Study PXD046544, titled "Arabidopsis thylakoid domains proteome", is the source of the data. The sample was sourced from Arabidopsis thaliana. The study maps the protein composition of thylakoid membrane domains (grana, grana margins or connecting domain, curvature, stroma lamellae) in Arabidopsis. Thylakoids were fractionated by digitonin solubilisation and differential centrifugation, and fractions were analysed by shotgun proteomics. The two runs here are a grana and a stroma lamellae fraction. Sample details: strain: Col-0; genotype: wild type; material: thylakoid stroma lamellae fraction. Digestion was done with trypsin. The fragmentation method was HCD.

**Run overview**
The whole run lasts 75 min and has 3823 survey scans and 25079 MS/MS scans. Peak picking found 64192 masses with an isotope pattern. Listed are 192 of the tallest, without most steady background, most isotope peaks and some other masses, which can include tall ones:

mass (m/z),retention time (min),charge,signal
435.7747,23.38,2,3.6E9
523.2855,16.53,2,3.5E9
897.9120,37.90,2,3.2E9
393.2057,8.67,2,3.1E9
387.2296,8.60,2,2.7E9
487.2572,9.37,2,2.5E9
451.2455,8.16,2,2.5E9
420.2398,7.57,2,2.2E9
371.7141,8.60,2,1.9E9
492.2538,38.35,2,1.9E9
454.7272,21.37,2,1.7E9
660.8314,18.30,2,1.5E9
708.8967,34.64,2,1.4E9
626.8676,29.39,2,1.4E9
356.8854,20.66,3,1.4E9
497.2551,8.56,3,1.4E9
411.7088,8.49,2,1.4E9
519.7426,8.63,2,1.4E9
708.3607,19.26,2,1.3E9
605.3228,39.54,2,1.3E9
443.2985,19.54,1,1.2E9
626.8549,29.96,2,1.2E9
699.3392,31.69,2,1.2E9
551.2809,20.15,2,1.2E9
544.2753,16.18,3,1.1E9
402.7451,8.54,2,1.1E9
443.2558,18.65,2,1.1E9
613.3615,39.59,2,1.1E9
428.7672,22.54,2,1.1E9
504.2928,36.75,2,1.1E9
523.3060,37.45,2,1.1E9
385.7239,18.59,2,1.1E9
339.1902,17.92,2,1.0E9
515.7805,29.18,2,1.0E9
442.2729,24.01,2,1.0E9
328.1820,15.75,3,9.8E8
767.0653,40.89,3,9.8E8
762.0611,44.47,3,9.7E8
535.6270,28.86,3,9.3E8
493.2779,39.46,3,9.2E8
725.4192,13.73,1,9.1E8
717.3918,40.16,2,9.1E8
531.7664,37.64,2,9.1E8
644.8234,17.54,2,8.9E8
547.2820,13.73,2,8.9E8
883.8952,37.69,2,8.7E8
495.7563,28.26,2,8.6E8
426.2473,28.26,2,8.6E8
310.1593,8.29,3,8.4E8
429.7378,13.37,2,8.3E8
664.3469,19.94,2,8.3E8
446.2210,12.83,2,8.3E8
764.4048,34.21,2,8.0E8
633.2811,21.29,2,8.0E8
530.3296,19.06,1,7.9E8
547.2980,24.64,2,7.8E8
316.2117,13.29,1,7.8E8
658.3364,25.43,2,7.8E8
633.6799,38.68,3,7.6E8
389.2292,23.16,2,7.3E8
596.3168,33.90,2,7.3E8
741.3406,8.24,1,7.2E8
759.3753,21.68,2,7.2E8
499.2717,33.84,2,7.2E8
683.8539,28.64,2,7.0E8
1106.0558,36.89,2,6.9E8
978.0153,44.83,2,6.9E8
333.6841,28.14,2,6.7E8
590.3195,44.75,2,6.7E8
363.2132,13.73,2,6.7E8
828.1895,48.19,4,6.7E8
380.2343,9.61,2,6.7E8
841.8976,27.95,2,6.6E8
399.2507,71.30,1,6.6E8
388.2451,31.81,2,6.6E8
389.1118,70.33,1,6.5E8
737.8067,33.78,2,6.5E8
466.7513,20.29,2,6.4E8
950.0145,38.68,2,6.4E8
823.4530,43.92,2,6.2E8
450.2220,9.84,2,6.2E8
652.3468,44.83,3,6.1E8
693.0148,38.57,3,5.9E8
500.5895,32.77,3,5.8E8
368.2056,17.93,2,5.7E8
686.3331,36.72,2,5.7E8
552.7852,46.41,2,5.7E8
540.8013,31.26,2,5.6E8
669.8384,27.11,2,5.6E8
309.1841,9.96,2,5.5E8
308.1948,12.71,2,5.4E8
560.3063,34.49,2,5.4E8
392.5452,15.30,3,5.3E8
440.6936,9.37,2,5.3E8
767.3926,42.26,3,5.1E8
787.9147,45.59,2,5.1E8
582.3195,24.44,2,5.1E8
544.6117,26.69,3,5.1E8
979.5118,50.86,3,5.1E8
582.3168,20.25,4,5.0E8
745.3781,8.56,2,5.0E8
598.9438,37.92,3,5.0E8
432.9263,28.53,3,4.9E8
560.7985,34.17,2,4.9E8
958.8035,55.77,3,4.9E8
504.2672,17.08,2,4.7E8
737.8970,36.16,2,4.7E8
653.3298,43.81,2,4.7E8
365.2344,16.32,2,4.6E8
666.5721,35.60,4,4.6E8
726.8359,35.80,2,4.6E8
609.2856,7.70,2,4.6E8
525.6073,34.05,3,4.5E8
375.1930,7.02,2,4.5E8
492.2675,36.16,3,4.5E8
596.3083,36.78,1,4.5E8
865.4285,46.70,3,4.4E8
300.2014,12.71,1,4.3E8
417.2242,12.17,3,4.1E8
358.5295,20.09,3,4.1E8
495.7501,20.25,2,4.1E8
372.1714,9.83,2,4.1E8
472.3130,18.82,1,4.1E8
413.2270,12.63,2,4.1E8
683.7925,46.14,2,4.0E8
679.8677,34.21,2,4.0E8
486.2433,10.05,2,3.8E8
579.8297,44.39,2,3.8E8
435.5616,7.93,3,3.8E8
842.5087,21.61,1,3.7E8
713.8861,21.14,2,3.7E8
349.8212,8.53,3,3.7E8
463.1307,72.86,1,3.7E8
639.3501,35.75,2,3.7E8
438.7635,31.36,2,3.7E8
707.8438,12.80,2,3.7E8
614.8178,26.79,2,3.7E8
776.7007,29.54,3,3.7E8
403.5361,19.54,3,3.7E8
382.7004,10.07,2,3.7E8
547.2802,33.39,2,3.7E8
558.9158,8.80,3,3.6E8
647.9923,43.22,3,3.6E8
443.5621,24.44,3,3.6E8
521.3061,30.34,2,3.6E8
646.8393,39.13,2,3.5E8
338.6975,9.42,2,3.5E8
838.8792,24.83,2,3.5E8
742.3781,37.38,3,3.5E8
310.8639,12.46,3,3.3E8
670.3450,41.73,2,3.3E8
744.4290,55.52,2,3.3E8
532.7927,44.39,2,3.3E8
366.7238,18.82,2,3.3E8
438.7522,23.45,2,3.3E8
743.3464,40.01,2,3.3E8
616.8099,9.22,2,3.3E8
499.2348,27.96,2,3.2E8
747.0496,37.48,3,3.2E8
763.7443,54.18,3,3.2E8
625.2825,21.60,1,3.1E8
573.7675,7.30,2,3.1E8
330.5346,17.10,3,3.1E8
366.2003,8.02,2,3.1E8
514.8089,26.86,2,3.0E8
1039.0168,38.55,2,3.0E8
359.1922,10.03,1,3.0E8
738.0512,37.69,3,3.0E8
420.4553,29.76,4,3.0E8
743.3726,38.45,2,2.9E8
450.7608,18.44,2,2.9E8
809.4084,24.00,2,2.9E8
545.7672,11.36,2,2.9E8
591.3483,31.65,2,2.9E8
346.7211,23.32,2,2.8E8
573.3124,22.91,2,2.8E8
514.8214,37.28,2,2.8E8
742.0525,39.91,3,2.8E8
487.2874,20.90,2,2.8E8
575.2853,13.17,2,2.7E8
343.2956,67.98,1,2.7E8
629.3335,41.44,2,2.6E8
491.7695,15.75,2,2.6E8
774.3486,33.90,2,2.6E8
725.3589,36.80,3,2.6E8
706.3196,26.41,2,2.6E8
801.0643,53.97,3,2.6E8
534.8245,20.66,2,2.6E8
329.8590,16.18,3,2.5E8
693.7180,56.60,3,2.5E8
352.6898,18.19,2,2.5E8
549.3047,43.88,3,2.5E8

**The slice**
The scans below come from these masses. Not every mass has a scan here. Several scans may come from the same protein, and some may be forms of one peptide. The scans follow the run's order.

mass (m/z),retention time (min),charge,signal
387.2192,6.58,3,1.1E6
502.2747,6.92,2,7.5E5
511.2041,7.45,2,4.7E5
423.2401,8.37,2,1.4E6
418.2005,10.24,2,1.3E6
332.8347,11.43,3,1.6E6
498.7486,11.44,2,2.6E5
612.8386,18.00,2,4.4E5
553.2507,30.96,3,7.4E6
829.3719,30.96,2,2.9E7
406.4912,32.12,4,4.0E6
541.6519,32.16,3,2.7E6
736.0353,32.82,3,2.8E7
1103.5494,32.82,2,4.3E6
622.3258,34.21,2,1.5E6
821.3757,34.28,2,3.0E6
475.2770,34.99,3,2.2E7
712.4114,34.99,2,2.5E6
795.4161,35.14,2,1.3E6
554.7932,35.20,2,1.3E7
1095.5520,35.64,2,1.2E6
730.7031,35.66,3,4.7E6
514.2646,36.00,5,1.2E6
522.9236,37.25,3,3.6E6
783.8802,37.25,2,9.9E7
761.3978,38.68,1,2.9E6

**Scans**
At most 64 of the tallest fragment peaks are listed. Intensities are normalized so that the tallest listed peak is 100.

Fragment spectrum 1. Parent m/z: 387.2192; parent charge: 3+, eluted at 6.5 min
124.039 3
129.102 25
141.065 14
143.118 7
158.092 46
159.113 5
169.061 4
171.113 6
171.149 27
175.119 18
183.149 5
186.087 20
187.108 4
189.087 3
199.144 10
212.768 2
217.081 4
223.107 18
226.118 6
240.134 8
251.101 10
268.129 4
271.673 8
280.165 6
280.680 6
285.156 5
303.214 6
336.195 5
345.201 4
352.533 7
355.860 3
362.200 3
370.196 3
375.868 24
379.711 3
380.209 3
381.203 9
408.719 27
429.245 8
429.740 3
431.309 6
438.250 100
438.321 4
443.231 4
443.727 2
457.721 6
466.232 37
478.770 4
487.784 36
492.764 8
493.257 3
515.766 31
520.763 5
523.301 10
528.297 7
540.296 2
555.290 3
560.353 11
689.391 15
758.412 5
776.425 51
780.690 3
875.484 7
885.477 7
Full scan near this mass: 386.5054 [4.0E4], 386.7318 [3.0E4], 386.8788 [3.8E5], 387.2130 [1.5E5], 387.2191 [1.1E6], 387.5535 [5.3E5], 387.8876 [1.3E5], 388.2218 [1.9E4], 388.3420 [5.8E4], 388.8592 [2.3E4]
Assignment: NAVVSEEKKR
ID confidence: 99%
Source protein: ATP-dependent zinc metalloprotease FTSH 5, chloroplastic (FTSH5, Q9FH02) (or a close relative)
Annotation: {"175.119": "y1", "303.214": "y2", "431.309": "y3", "560.353": "y4", "280.680": "y4++", "689.391": "y5", "345.201": "y5++", "776.425": "y6", "875.484": "y7", "438.250": "y7++", "487.784": "y8++", "523.301": "y9++", "186.087": "b2", "285.156": "b3", "271.673": "y4-H2O++", "336.195": "y5-H2O++", "758.412": "y6-H2O", "379.711": "y6-H2O++", "429.245": "y7-H2O++", "429.740": "y7-NH3++", "169.061": "b2-NH3", "268.129": "b3-NH3", "158.092": "a2", "143.118": "int(AV-CO)", "159.113": "int(VS-CO)", "171.113": "int(AV)", "171.149": "int(VV-CO)", "187.108": "int(VS)", "189.087": "int(SE-CO)", "199.144": "int(VV)", "217.081": "int(SE)"}

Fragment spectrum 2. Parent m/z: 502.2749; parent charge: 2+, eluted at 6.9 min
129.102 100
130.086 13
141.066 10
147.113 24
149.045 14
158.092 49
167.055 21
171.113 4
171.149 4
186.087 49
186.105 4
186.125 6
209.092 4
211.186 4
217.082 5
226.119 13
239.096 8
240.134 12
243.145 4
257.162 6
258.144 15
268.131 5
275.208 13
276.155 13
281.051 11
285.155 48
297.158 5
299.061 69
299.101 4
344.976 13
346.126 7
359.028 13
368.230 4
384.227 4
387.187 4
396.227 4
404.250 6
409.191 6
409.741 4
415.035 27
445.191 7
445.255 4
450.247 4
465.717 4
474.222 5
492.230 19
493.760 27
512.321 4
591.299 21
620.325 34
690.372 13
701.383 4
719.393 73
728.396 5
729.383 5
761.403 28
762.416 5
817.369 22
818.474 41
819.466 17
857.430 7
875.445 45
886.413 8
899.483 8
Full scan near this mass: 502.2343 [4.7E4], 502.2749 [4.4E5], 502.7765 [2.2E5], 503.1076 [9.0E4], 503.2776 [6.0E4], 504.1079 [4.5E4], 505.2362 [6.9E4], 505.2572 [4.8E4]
Assignment: no peptide assigned

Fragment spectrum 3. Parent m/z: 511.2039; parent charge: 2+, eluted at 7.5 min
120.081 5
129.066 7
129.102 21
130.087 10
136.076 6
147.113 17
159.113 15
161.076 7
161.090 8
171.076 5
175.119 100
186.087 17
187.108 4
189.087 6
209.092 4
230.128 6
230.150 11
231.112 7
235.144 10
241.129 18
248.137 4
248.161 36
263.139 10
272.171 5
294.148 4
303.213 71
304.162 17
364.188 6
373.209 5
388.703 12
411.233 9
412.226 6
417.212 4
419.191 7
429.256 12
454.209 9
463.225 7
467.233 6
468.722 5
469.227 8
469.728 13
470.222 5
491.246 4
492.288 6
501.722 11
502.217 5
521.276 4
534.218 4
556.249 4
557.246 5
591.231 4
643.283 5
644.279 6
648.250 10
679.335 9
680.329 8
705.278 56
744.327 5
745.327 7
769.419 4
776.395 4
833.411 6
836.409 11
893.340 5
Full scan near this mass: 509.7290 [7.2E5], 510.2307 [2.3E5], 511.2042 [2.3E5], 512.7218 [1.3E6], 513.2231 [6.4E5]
Assignment: GAGMGGGN[+0.9840]DER
ID confidence: 98%
Source protein: ATP-dependent zinc metalloprotease FTSH 5, chloroplastic (FTSH5, Q9FH02) (or a close relative)
Annotation: {"175.119": "y1", "304.162": "y2", "419.191": "y3", "534.218": "y4", "591.231": "y5", "648.250": "y6", "705.278": "y7", "893.340": "y9", "129.066": "b2", "186.087": "b3"}

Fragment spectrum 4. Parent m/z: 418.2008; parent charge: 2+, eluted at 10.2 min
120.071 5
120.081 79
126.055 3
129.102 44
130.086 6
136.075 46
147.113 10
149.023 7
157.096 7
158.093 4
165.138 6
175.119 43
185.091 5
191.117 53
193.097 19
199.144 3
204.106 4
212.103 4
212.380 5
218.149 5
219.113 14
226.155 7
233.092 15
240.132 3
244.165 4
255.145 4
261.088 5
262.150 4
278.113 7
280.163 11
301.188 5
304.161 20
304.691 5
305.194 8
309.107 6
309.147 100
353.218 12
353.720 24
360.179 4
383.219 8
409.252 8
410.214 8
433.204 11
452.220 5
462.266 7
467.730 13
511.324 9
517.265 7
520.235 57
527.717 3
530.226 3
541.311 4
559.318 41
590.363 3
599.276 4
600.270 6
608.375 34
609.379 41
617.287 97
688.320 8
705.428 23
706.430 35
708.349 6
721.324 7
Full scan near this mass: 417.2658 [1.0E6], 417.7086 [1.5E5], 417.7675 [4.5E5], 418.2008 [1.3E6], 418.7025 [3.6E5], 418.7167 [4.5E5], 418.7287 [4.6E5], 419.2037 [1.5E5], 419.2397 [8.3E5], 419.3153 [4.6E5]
Assignment: FAPSEER
ID confidence: 99%
Source protein: ATP-dependent zinc metalloprotease FTSH 5, chloroplastic (FTSH5, Q9FH02) (or a close relative)
Annotation: {"175.119": "y1", "304.161": "y2", "433.204": "y3", "520.235": "y4", "617.287": "y5", "309.147": "y5++", "688.320": "y6", "219.113": "b2", "158.093": "y1-NH3", "599.276": "y5-H2O", "191.117": "a2", "157.096": "int(PS-CO)", "185.091": "int(PS)", "120.081": "imm F"}

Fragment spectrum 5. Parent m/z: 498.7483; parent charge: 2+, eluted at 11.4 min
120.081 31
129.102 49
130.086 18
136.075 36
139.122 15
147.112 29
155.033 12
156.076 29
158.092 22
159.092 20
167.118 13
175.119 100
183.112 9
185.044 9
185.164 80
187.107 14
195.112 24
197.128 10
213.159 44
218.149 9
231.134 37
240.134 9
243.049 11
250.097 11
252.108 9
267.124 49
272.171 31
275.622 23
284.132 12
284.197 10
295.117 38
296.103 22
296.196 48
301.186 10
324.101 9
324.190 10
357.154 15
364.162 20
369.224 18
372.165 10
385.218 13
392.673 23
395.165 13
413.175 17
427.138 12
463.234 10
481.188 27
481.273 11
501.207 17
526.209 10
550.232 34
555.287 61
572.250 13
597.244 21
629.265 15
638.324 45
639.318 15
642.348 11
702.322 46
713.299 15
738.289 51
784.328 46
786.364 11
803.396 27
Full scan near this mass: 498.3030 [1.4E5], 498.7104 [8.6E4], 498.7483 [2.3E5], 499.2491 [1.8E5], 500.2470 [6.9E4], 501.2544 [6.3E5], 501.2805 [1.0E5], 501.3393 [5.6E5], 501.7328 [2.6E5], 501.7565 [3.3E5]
Assignment: LVAYHEAGH
ID confidence: 99%
Source protein: ATP-dependent zinc metalloprotease FTSH 5, chloroplastic (FTSH5, Q9FH02) (or a close relative)
Annotation: {"156.076": "y1", "284.132": "y3", "413.175": "y4", "550.232": "y5", "275.622": "y5++", "713.299": "y6", "357.154": "y6++", "784.328": "y7", "392.673": "y7++", "213.159": "b2", "284.197": "b3", "395.165": "y4-H2O", "185.164": "a2", "372.165": "int(AYH)", "501.207": "int(AYHE)", "136.075": "imm Y"}

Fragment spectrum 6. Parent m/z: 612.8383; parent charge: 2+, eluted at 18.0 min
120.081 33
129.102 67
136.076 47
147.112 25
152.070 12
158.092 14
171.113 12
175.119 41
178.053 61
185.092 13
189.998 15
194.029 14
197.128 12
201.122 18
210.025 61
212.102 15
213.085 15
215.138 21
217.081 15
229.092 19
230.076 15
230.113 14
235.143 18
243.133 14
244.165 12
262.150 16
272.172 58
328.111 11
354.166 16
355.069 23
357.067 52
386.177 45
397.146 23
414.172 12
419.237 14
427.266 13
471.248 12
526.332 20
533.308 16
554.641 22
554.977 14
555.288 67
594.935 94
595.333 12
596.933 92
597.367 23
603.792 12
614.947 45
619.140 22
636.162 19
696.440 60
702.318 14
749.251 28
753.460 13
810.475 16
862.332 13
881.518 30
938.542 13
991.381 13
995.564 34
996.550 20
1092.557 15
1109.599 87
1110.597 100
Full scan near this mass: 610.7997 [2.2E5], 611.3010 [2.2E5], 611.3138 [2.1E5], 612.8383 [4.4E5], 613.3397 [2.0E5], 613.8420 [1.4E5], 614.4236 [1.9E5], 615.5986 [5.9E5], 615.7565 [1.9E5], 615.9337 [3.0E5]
Assignment: KIGQVAVGGAGGNP
ID confidence: 99%
Source protein: ATP-dependent zinc metalloprotease FTSH 5, chloroplastic (FTSH5, Q9FH02)
Annotation: {"230.113": "y2", "427.266": "b4", "526.332": "b5", "597.367": "b6", "696.440": "b7", "753.460": "b8", "810.475": "b9", "881.518": "b10", "938.542": "b11", "995.564": "b12", "1109.599": "b13", "212.102": "y2-H2O", "213.085": "y2-NH3", "1110.597": "b13 13C"}

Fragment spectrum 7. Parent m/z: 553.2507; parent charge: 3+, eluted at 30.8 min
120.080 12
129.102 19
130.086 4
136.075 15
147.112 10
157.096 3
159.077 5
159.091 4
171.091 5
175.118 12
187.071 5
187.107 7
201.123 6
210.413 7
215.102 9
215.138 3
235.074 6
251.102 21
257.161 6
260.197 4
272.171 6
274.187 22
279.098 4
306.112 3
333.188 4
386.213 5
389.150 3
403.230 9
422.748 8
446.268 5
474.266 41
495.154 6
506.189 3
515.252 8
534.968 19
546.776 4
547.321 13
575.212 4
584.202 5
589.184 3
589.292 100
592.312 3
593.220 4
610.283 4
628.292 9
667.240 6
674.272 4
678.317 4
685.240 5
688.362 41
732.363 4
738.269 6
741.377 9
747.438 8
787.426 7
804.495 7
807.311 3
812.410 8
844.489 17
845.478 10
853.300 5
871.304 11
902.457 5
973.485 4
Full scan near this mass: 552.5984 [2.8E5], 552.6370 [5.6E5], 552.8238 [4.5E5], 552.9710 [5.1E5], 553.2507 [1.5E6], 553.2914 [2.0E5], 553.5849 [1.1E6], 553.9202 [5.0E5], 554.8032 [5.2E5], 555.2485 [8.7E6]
Assignment: DYSM[+15.9949]ATADVVDAEVR
ID confidence: 99%
Source protein: ATP-dependent zinc metalloprotease FTSH 5, chloroplastic (FTSH5, Q9FH02)
Annotation: {"175.118": "y1", "274.187": "y2", "403.230": "y3", "474.266": "y4", "589.292": "y5", "688.362": "y6", "787.426": "y7", "902.457": "y8", "973.485": "y9", "279.098": "b2", "584.202": "b5", "685.240": "b6", "871.304": "b8", "257.161": "y2-NH3", "495.154": "b4-H2O", "667.240": "b6-H2O", "738.269": "b7-H2O", "807.311": "b8-CH4SO", "853.300": "b8-H2O", "251.102": "a2", "159.077": "int(AD-CO)", "187.071": "int(AD)", "187.107": "int(DV-CO)", "215.102": "int(DV)", "235.074": "int(SM[+15.9949])", "306.112": "int(SM[+15.9949]A)", "136.075": "imm Y"}

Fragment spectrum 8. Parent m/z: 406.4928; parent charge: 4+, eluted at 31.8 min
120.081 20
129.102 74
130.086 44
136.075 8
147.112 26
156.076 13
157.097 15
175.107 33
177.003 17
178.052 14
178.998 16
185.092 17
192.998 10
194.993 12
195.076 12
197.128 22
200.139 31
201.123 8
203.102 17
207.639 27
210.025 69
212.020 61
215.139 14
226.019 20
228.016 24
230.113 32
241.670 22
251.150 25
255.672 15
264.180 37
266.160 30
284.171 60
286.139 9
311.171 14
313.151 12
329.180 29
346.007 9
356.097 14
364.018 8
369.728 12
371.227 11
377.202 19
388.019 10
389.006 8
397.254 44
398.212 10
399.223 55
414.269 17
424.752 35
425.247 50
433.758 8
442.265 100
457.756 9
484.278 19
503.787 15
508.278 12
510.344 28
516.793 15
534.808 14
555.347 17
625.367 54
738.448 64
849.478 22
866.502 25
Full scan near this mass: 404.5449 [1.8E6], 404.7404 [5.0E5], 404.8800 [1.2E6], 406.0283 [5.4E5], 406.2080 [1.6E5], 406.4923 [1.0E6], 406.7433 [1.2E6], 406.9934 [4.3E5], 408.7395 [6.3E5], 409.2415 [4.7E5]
Assignment: AKEIITTQIDILHK
ID confidence: 99%
Source protein: ATP-dependent zinc metalloprotease FTSH 5, chloroplastic (FTSH5, Q9FH02)
Annotation: {"147.112": "y1", "284.171": "y2", "397.254": "y3", "510.344": "y4", "255.672": "y4++", "625.367": "y5", "738.448": "y6", "369.728": "y6++", "866.502": "y7", "433.758": "y7++", "484.278": "y8++", "534.808": "y9++", "200.139": "b2", "329.180": "b3", "442.265": "b4", "555.347": "b5", "129.102": "y1-H2O", "130.086": "y1-NH3", "266.160": "y2-H2O", "849.478": "y7-NH3", "424.752": "y7-H2O++", "311.171": "b3-H2O", "414.269": "a4", "175.107": "int(TT-CO)", "185.092": "int(TT-H2O)", "197.128": "int(IT-H2O)", "203.102": "int(TT)", "215.139": "int(IT)", "230.113": "int(TQ)", "251.150": "int(LH)", "371.227": "int(KEI)"}

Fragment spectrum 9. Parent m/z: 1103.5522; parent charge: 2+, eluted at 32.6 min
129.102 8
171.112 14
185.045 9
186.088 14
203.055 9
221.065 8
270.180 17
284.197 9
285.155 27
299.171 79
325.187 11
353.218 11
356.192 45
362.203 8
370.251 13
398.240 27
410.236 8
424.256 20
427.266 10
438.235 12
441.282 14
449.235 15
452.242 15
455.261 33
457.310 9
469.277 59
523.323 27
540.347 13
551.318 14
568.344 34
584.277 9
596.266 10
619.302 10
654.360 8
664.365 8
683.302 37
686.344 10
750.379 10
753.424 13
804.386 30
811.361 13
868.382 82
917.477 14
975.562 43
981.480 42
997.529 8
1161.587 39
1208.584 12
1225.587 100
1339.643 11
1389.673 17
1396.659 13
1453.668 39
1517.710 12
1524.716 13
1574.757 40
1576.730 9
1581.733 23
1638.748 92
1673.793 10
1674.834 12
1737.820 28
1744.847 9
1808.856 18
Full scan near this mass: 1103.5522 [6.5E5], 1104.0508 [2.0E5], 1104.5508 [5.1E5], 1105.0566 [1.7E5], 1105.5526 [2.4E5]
Assignment: IGQVAVGGAGGNPFLGQSM[+15.9949]SSQK
ID confidence: 99%
Source protein: ATP-dependent zinc metalloprotease FTSH 5, chloroplastic (FTSH5, Q9FH02)
Annotation: {"362.203": "y3", "449.235": "y4", "596.266": "y5", "683.302": "y6", "811.361": "y7", "868.382": "y8", "1225.587": "y11", "1396.659": "y13", "1453.668": "y14", "1524.716": "y15", "1581.733": "y16", "1638.748": "y17", "1737.820": "y18", "1808.856": "y19", "171.112": "b2", "299.171": "b3", "398.240": "b4", "469.277": "b5", "568.344": "b6", "753.424": "b9", "129.102": "y1-H2O", "619.302": "y6-CH4SO", "804.386": "y8-CH4SO", "1161.587": "y11-CH4SO", "1389.673": "y14-CH4SO", "1574.757": "y17-CH4SO", "551.318": "b6-NH3", "441.282": "a5", "540.347": "a6", "186.088": "int(GQ)", "270.180": "int(VAV)", "285.155": "int(GQV)", "356.192": "int(GQVA)"}

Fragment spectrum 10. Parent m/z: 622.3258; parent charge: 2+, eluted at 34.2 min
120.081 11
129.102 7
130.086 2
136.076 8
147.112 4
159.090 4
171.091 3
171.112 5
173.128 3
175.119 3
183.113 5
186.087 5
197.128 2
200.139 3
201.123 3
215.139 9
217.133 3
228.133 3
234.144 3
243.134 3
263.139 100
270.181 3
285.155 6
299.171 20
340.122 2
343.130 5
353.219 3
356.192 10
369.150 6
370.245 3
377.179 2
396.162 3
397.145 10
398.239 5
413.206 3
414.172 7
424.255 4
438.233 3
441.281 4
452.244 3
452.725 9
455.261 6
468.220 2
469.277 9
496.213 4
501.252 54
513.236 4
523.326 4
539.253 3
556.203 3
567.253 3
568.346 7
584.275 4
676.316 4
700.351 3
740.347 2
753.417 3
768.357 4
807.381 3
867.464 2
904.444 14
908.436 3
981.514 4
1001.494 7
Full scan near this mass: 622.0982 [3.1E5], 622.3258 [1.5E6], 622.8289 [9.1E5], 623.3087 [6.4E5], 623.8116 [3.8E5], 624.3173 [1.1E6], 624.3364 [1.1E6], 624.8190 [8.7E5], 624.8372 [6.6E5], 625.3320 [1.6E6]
Relative to scan 9, this peptide measures about 962.45 Da lighter. Shared peaks include scan 9's b2, b3, b4, b5, b6 and b9. Shifted by that mass: scan 9's y11 to 263.139 (y2 here).
Assignment: IGQVAVGGAGGNPF
ID confidence: 99%
Source protein: ATP-dependent zinc metalloprotease FTSH 5, chloroplastic (FTSH5, Q9FH02)
Annotation: {"263.139": "y2", "377.179": "y3", "171.112": "b2", "299.171": "b3", "398.239": "b4", "469.277": "b5", "568.346": "b6", "753.417": "b9", "867.464": "b11", "981.514": "b12", "452.244": "b5-NH3", "370.245": "a4", "441.281": "a5", "186.087": "int(GGA)", "228.133": "int(AVG)", "270.181": "int(VAV)", "285.155": "int(GQV)", "356.192": "int(GQVA)", "120.081": "imm F"}

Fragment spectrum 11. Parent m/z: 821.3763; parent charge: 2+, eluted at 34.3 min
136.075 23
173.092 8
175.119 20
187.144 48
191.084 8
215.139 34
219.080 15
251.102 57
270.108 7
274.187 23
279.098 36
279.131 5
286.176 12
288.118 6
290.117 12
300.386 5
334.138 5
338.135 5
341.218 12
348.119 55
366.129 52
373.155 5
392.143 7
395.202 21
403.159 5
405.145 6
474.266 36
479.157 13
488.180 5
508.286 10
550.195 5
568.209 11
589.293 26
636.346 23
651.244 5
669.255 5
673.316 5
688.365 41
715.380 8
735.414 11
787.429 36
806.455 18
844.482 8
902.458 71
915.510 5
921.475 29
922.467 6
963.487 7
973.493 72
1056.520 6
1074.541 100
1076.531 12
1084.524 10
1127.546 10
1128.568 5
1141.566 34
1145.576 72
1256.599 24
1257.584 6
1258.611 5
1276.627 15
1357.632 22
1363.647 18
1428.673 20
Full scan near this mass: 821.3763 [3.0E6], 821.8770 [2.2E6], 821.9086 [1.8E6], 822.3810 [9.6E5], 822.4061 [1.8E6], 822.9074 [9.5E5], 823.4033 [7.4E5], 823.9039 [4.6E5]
Against scan 7, the neutral mass is about 15.99 Da lighter. Recurring here: that scan's y1, y2, y4, y5, y6, y7, y8 and y9. Moved by the same mass: scan 7's b5 to 568.209, b6 to 669.255.
Assignment: DYSMATADVVDAEVR
ID confidence: 99%
Source protein: ATP-dependent zinc metalloprotease FTSH 5, chloroplastic (FTSH5, Q9FH02)
Annotation: {"175.119": "y1", "274.187": "y2", "474.266": "y4", "589.293": "y5", "688.365": "y6", "787.429": "y7", "902.458": "y8", "973.493": "y9", "1074.541": "y10", "1145.576": "y11", "1276.627": "y12", "1363.647": "y13", "279.098": "b2", "366.129": "b3", "568.209": "b5", "669.255": "b6", "1258.611": "y12-H2O", "348.119": "b3-H2O", "479.157": "b4-H2O", "550.195": "b5-H2O", "651.244": "b6-H2O", "251.102": "a2", "338.135": "a3", "173.092": "int(AT)", "191.084": "int(SM-CO)", "219.080": "int(SM)", "270.108": "int(TAD-H2O)", "288.118": "int(TAD)", "290.117": "int(SMA)", "136.075": "imm Y"}

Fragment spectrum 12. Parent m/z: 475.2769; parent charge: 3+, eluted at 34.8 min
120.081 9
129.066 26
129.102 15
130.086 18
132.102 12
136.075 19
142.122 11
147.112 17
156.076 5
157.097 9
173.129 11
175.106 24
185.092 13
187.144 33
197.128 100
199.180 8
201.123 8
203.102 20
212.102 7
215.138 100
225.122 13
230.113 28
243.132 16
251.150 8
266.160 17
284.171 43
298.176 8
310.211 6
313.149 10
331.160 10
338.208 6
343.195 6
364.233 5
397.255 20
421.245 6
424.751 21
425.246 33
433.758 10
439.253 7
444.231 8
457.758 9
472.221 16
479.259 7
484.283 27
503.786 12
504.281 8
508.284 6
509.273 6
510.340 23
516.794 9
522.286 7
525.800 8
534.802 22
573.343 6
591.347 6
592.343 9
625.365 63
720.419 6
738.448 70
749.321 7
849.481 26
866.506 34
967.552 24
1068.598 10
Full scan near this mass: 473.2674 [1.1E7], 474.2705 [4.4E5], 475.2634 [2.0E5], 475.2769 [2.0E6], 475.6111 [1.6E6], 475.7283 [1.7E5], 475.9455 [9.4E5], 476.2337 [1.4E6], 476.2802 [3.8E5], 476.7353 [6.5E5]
Compared with scan 8, this peptide measures about 199.13 Da lighter. The peaks in common include scan 8's y3, y4, y5, y6, y7, y7++, y8++ and y9++. Moved by the same mass: that scan's b4 to 243.132 (b2 here).
Assignment: EIITTQIDILHK
ID confidence: 99%
Source protein: ATP-dependent zinc metalloprotease FTSH 5, chloroplastic (FTSH5, Q9FH02)
Annotation: {"147.112": "y1", "284.171": "y2", "397.255": "y3", "510.340": "y4", "625.365": "y5", "738.448": "y6", "866.506": "y7", "433.758": "y7++", "967.552": "y8", "484.283": "y8++", "1068.598": "y9", "534.802": "y9++", "591.347": "y10++", "243.132": "b2", "129.102": "y1-H2O", "130.086": "y1-NH3", "266.160": "y2-H2O", "849.481": "y7-NH3", "424.751": "y7-H2O++", "425.246": "y7-NH3++", "525.800": "y9-H2O++", "225.122": "b2-H2O", "338.208": "b3-H2O", "439.253": "b4-H2O", "215.138": "a2", "175.106": "int(TT-CO)", "185.092": "int(TT-H2O)", "203.102": "int(TT)", "212.102": "int(TQ-H2O)", "230.113": "int(TQ)", "251.150": "int(LH)", "313.149": "int(TTQ-H2O)", "331.160": "int(TTQ)", "343.195": "int(TQI)", "364.233": "int(ILH)", "479.259": "int(DILH)"}

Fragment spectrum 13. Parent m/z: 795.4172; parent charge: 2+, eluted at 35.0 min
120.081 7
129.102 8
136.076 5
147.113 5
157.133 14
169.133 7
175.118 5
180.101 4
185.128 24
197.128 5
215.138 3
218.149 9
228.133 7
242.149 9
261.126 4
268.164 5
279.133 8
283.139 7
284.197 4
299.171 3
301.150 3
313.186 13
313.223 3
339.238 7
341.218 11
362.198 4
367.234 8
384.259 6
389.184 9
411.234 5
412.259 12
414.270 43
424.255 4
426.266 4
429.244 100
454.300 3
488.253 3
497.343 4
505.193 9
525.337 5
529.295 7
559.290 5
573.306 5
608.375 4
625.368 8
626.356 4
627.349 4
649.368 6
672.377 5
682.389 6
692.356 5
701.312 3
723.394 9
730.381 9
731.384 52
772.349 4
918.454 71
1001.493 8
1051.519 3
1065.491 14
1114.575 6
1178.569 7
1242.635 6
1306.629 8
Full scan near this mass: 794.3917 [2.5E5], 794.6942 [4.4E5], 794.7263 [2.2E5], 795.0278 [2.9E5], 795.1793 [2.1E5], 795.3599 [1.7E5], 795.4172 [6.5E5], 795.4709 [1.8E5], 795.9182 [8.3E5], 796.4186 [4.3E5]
Assignment: ALVGALM[+15.9949]PEYDPVAK
ID confidence: 99%
Source protein: ATP-dependent zinc metalloprotease FTSH 5, chloroplastic (FTSH5, Q9FH02) (or a close relative)
Annotation: {"147.113": "y1", "218.149": "y2", "414.270": "y4", "529.295": "y5", "692.356": "y6", "918.454": "y8", "1065.491": "y9", "1178.569": "y10", "1306.629": "y12", "185.128": "b2", "284.197": "b3", "341.218": "b4", "412.259": "b5", "525.337": "b6", "672.377": "b7", "129.102": "y1-H2O", "1001.493": "y9-CH4SO", "1114.575": "y10-CH4SO", "1242.635": "y12-CH4SO", "608.375": "b7-CH4SO", "157.133": "a2", "313.223": "a4", "384.259": "a5", "497.343": "a6", "228.133": "int(VGA)", "242.149": "int(GAL)", "268.164": "int(PVA)", "389.184": "int(GALM[+15.9949])", "505.193": "int(PEYD)", "701.312": "int(PEYDPV)", "136.076": "imm Y"}

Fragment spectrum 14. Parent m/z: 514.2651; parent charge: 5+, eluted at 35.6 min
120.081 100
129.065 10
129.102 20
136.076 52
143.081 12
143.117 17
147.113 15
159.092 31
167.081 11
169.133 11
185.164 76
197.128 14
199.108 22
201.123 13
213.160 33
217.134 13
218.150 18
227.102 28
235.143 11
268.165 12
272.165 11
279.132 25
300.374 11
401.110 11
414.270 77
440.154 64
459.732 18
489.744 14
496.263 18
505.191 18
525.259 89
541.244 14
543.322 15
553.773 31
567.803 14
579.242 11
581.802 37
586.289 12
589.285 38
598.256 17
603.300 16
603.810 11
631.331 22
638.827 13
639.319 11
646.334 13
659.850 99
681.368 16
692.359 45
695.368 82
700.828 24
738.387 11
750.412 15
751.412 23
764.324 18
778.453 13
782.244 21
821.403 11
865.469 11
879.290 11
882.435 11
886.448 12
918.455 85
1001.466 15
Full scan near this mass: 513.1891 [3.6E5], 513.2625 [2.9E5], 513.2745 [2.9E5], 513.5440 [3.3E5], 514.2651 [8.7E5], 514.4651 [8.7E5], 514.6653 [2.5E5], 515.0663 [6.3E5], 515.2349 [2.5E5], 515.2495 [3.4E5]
Relative to scan 13, the neutral mass is about 977.47 Da heavier. Recurring here: that scan's y1, y2, y4, y6 and y8.
Assignment: LVAYHEAGHALVGALM[+15.9949]PEYDPVAK
ID confidence: 99%
Source protein: ATP-dependent zinc metalloprotease FTSH 5, chloroplastic (FTSH5, Q9FH02) (or a close relative)
Annotation: {"147.113": "y1", "218.150": "y2", "414.270": "y4", "692.359": "y6", "821.403": "y7", "918.455": "y8", "459.732": "y8++", "213.160": "b2", "489.744": "b9++", "525.259": "b10++", "581.802": "b11++", "631.331": "b12++", "659.850": "b13++", "695.368": "b14++", "129.102": "y1-H2O", "201.123": "y2-NH3", "185.164": "a2", "129.065": "int(AG)", "169.133": "int(PV-CO)", "197.128": "int(PV)", "199.108": "int(PE-CO)", "227.102": "int(PE)", "268.165": "int(PVA)", "505.191": "int(PEYD)", "136.076": "imm Y"}

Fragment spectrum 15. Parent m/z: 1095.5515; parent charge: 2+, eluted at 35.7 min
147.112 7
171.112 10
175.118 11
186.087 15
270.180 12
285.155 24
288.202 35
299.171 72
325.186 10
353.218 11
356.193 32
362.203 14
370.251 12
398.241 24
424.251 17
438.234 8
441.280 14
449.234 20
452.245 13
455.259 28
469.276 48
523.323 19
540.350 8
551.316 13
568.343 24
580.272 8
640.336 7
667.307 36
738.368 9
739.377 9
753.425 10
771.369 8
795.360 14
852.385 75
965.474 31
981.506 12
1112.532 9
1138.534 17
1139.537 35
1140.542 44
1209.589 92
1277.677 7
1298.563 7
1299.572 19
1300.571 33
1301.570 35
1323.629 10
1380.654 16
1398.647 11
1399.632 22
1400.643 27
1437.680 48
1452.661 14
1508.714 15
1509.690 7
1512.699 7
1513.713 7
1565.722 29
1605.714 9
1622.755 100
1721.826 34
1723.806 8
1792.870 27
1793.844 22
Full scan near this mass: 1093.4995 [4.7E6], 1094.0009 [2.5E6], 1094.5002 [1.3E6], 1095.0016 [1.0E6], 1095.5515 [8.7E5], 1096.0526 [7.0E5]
Relative to scan 9, the neutral mass is about 16.00 Da lighter. Recurring here: that scan's b2, b3, b4, b5, b6, b9, y3 and y4. Shifted by that mass: that scan's y5 to 580.272, y6 to 667.307, y7 to 795.360, y8 to 852.385, y11 to 1209.589.
Assignment: IGQVAVGGAGGNPFLGQSMSSQK
ID confidence: 99%
Source protein: ATP-dependent zinc metalloprotease FTSH 5, chloroplastic (FTSH5, Q9FH02)
Annotation: {"147.112": "y1", "362.203": "y3", "449.234": "y4", "580.272": "y5", "667.307": "y6", "795.360": "y7", "852.385": "y8", "965.474": "y9", "1112.532": "y10", "1209.589": "y11", "1323.629": "y12", "1380.654": "y13", "1437.680": "y14", "1508.714": "y15", "1565.722": "y16", "1622.755": "y17", "1721.826": "y18", "1792.870": "y19", "171.112": "b2", "299.171": "b3", "398.241": "b4", "469.276": "b5", "568.343": "b6", "753.425": "b9", "981.506": "b12", "1605.714": "y17-NH3", "452.245": "b5-NH3", "551.316": "b6-NH3", "441.280": "a5", "540.350": "a6", "186.087": "int(GQ)", "270.180": "int(VAV)", "285.155": "int(GQV)", "356.193": "int(GQVA)"}

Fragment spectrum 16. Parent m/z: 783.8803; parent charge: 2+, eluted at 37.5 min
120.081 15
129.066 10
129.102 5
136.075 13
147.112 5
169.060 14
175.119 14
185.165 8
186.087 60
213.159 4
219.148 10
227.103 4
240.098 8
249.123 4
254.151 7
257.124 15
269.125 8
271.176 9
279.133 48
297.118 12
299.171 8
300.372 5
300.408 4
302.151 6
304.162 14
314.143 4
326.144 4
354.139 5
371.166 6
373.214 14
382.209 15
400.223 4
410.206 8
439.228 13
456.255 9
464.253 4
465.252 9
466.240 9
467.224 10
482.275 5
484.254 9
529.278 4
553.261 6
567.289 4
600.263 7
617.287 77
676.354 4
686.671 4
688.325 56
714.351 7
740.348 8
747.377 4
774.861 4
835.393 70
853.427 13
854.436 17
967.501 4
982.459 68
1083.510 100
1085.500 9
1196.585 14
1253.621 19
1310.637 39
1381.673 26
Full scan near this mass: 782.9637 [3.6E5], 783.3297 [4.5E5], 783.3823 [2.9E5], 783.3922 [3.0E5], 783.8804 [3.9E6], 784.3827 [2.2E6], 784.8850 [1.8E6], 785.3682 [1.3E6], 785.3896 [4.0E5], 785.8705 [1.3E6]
Against scan 4, the neutral mass is about 731.36 Da heavier. The peaks in common include that scan's y1, y2, y5 and y6.
Assignment: GQAGGLTFFAPSEER
ID confidence: 99%
Source protein: ATP-dependent zinc metalloprotease FTSH 5, chloroplastic (FTSH5, Q9FH02) (or a close relative)
Annotation: {"175.119": "y1", "304.162": "y2", "617.287": "y5", "688.325": "y6", "835.393": "y7", "982.459": "y8", "1083.510": "y9", "1196.585": "y10", "1253.621": "y11", "1310.637": "y12", "1381.673": "y13", "186.087": "b2", "257.124": "b3", "314.143": "b4", "371.166": "b5", "484.254": "b6", "600.263": "y5-NH3", "169.060": "b2-NH3", "240.098": "b3-NH3", "297.118": "b4-NH3", "354.139": "b5-NH3", "466.240": "b6-H2O", "467.224": "b6-NH3", "567.289": "b7-H2O", "714.351": "b8-H2O", "456.255": "a6", "129.066": "int(AG)", "249.123": "int(TF)", "299.171": "int(AGGL)", "120.081": "imm F"}

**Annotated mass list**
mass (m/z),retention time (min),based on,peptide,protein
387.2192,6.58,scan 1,NAVVSEEKKR,FTSH5 (or a close relative)
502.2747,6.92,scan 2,unlabelled,-
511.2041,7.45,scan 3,GAGMGGGN[+0.9840]DER,FTSH5 (or a close relative)
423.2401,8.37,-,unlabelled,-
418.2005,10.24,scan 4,FAPSEER,FTSH5 (or a close relative)
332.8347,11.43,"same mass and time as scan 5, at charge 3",LVAYHEAGH,FTSH5 (or a close relative)
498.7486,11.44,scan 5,LVAYHEAGH,FTSH5 (or a close relative)
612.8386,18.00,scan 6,KIGQVAVGGAGGNP,FTSH5
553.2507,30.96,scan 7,DYSM[+15.9949]ATADVVDAEVR,FTSH5
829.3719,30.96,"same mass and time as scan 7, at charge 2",DYSM[+15.9949]ATADVVDAEVR,FTSH5
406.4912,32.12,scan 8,AKEIITTQIDILHK,FTSH5
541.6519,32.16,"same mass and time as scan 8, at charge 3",AKEIITTQIDILHK,FTSH5
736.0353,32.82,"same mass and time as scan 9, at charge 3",IGQVAVGGAGGNPFLGQSM[+15.9949]SSQK,FTSH5
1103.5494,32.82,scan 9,IGQVAVGGAGGNPFLGQSM[+15.9949]SSQK,FTSH5
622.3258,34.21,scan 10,IGQVAVGGAGGNPF,FTSH5
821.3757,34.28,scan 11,DYSMATADVVDAEVR,FTSH5
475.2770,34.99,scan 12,EIITTQIDILHK,FTSH5
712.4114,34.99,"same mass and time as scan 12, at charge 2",EIITTQIDILHK,FTSH5
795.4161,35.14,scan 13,ALVGALM[+15.9949]PEYDPVAK,FTSH5 (or a close relative)
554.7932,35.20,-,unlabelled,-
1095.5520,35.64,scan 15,IGQVAVGGAGGNPFLGQSMSSQK,FTSH5
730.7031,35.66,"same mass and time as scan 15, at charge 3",IGQVAVGGAGGNPFLGQSMSSQK,FTSH5
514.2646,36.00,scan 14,LVAYHEAGHALVGALM[+15.9949]PEYDPVAK,FTSH5 (or a close relative)
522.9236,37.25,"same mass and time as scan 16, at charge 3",GQAGGLTFFAPSEER,FTSH5 (or a close relative)
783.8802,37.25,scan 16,GQAGGLTFFAPSEER,FTSH5 (or a close relative)
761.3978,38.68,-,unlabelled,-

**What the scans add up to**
- Scans 1, 3, 4, 5, 6, 7, 8, 9, 10, 11, 12, 13, 14, 15 and 16: 13 peptides of ATP-dependent zinc metalloprotease FTSH 5, chloroplastic (FTSH5, Q9FH02). These scans cover residues 359-369, 498-531, 538-552, 613-651 and 661-674 of its 704 residues. 7 of the peptides could also come from a close relative.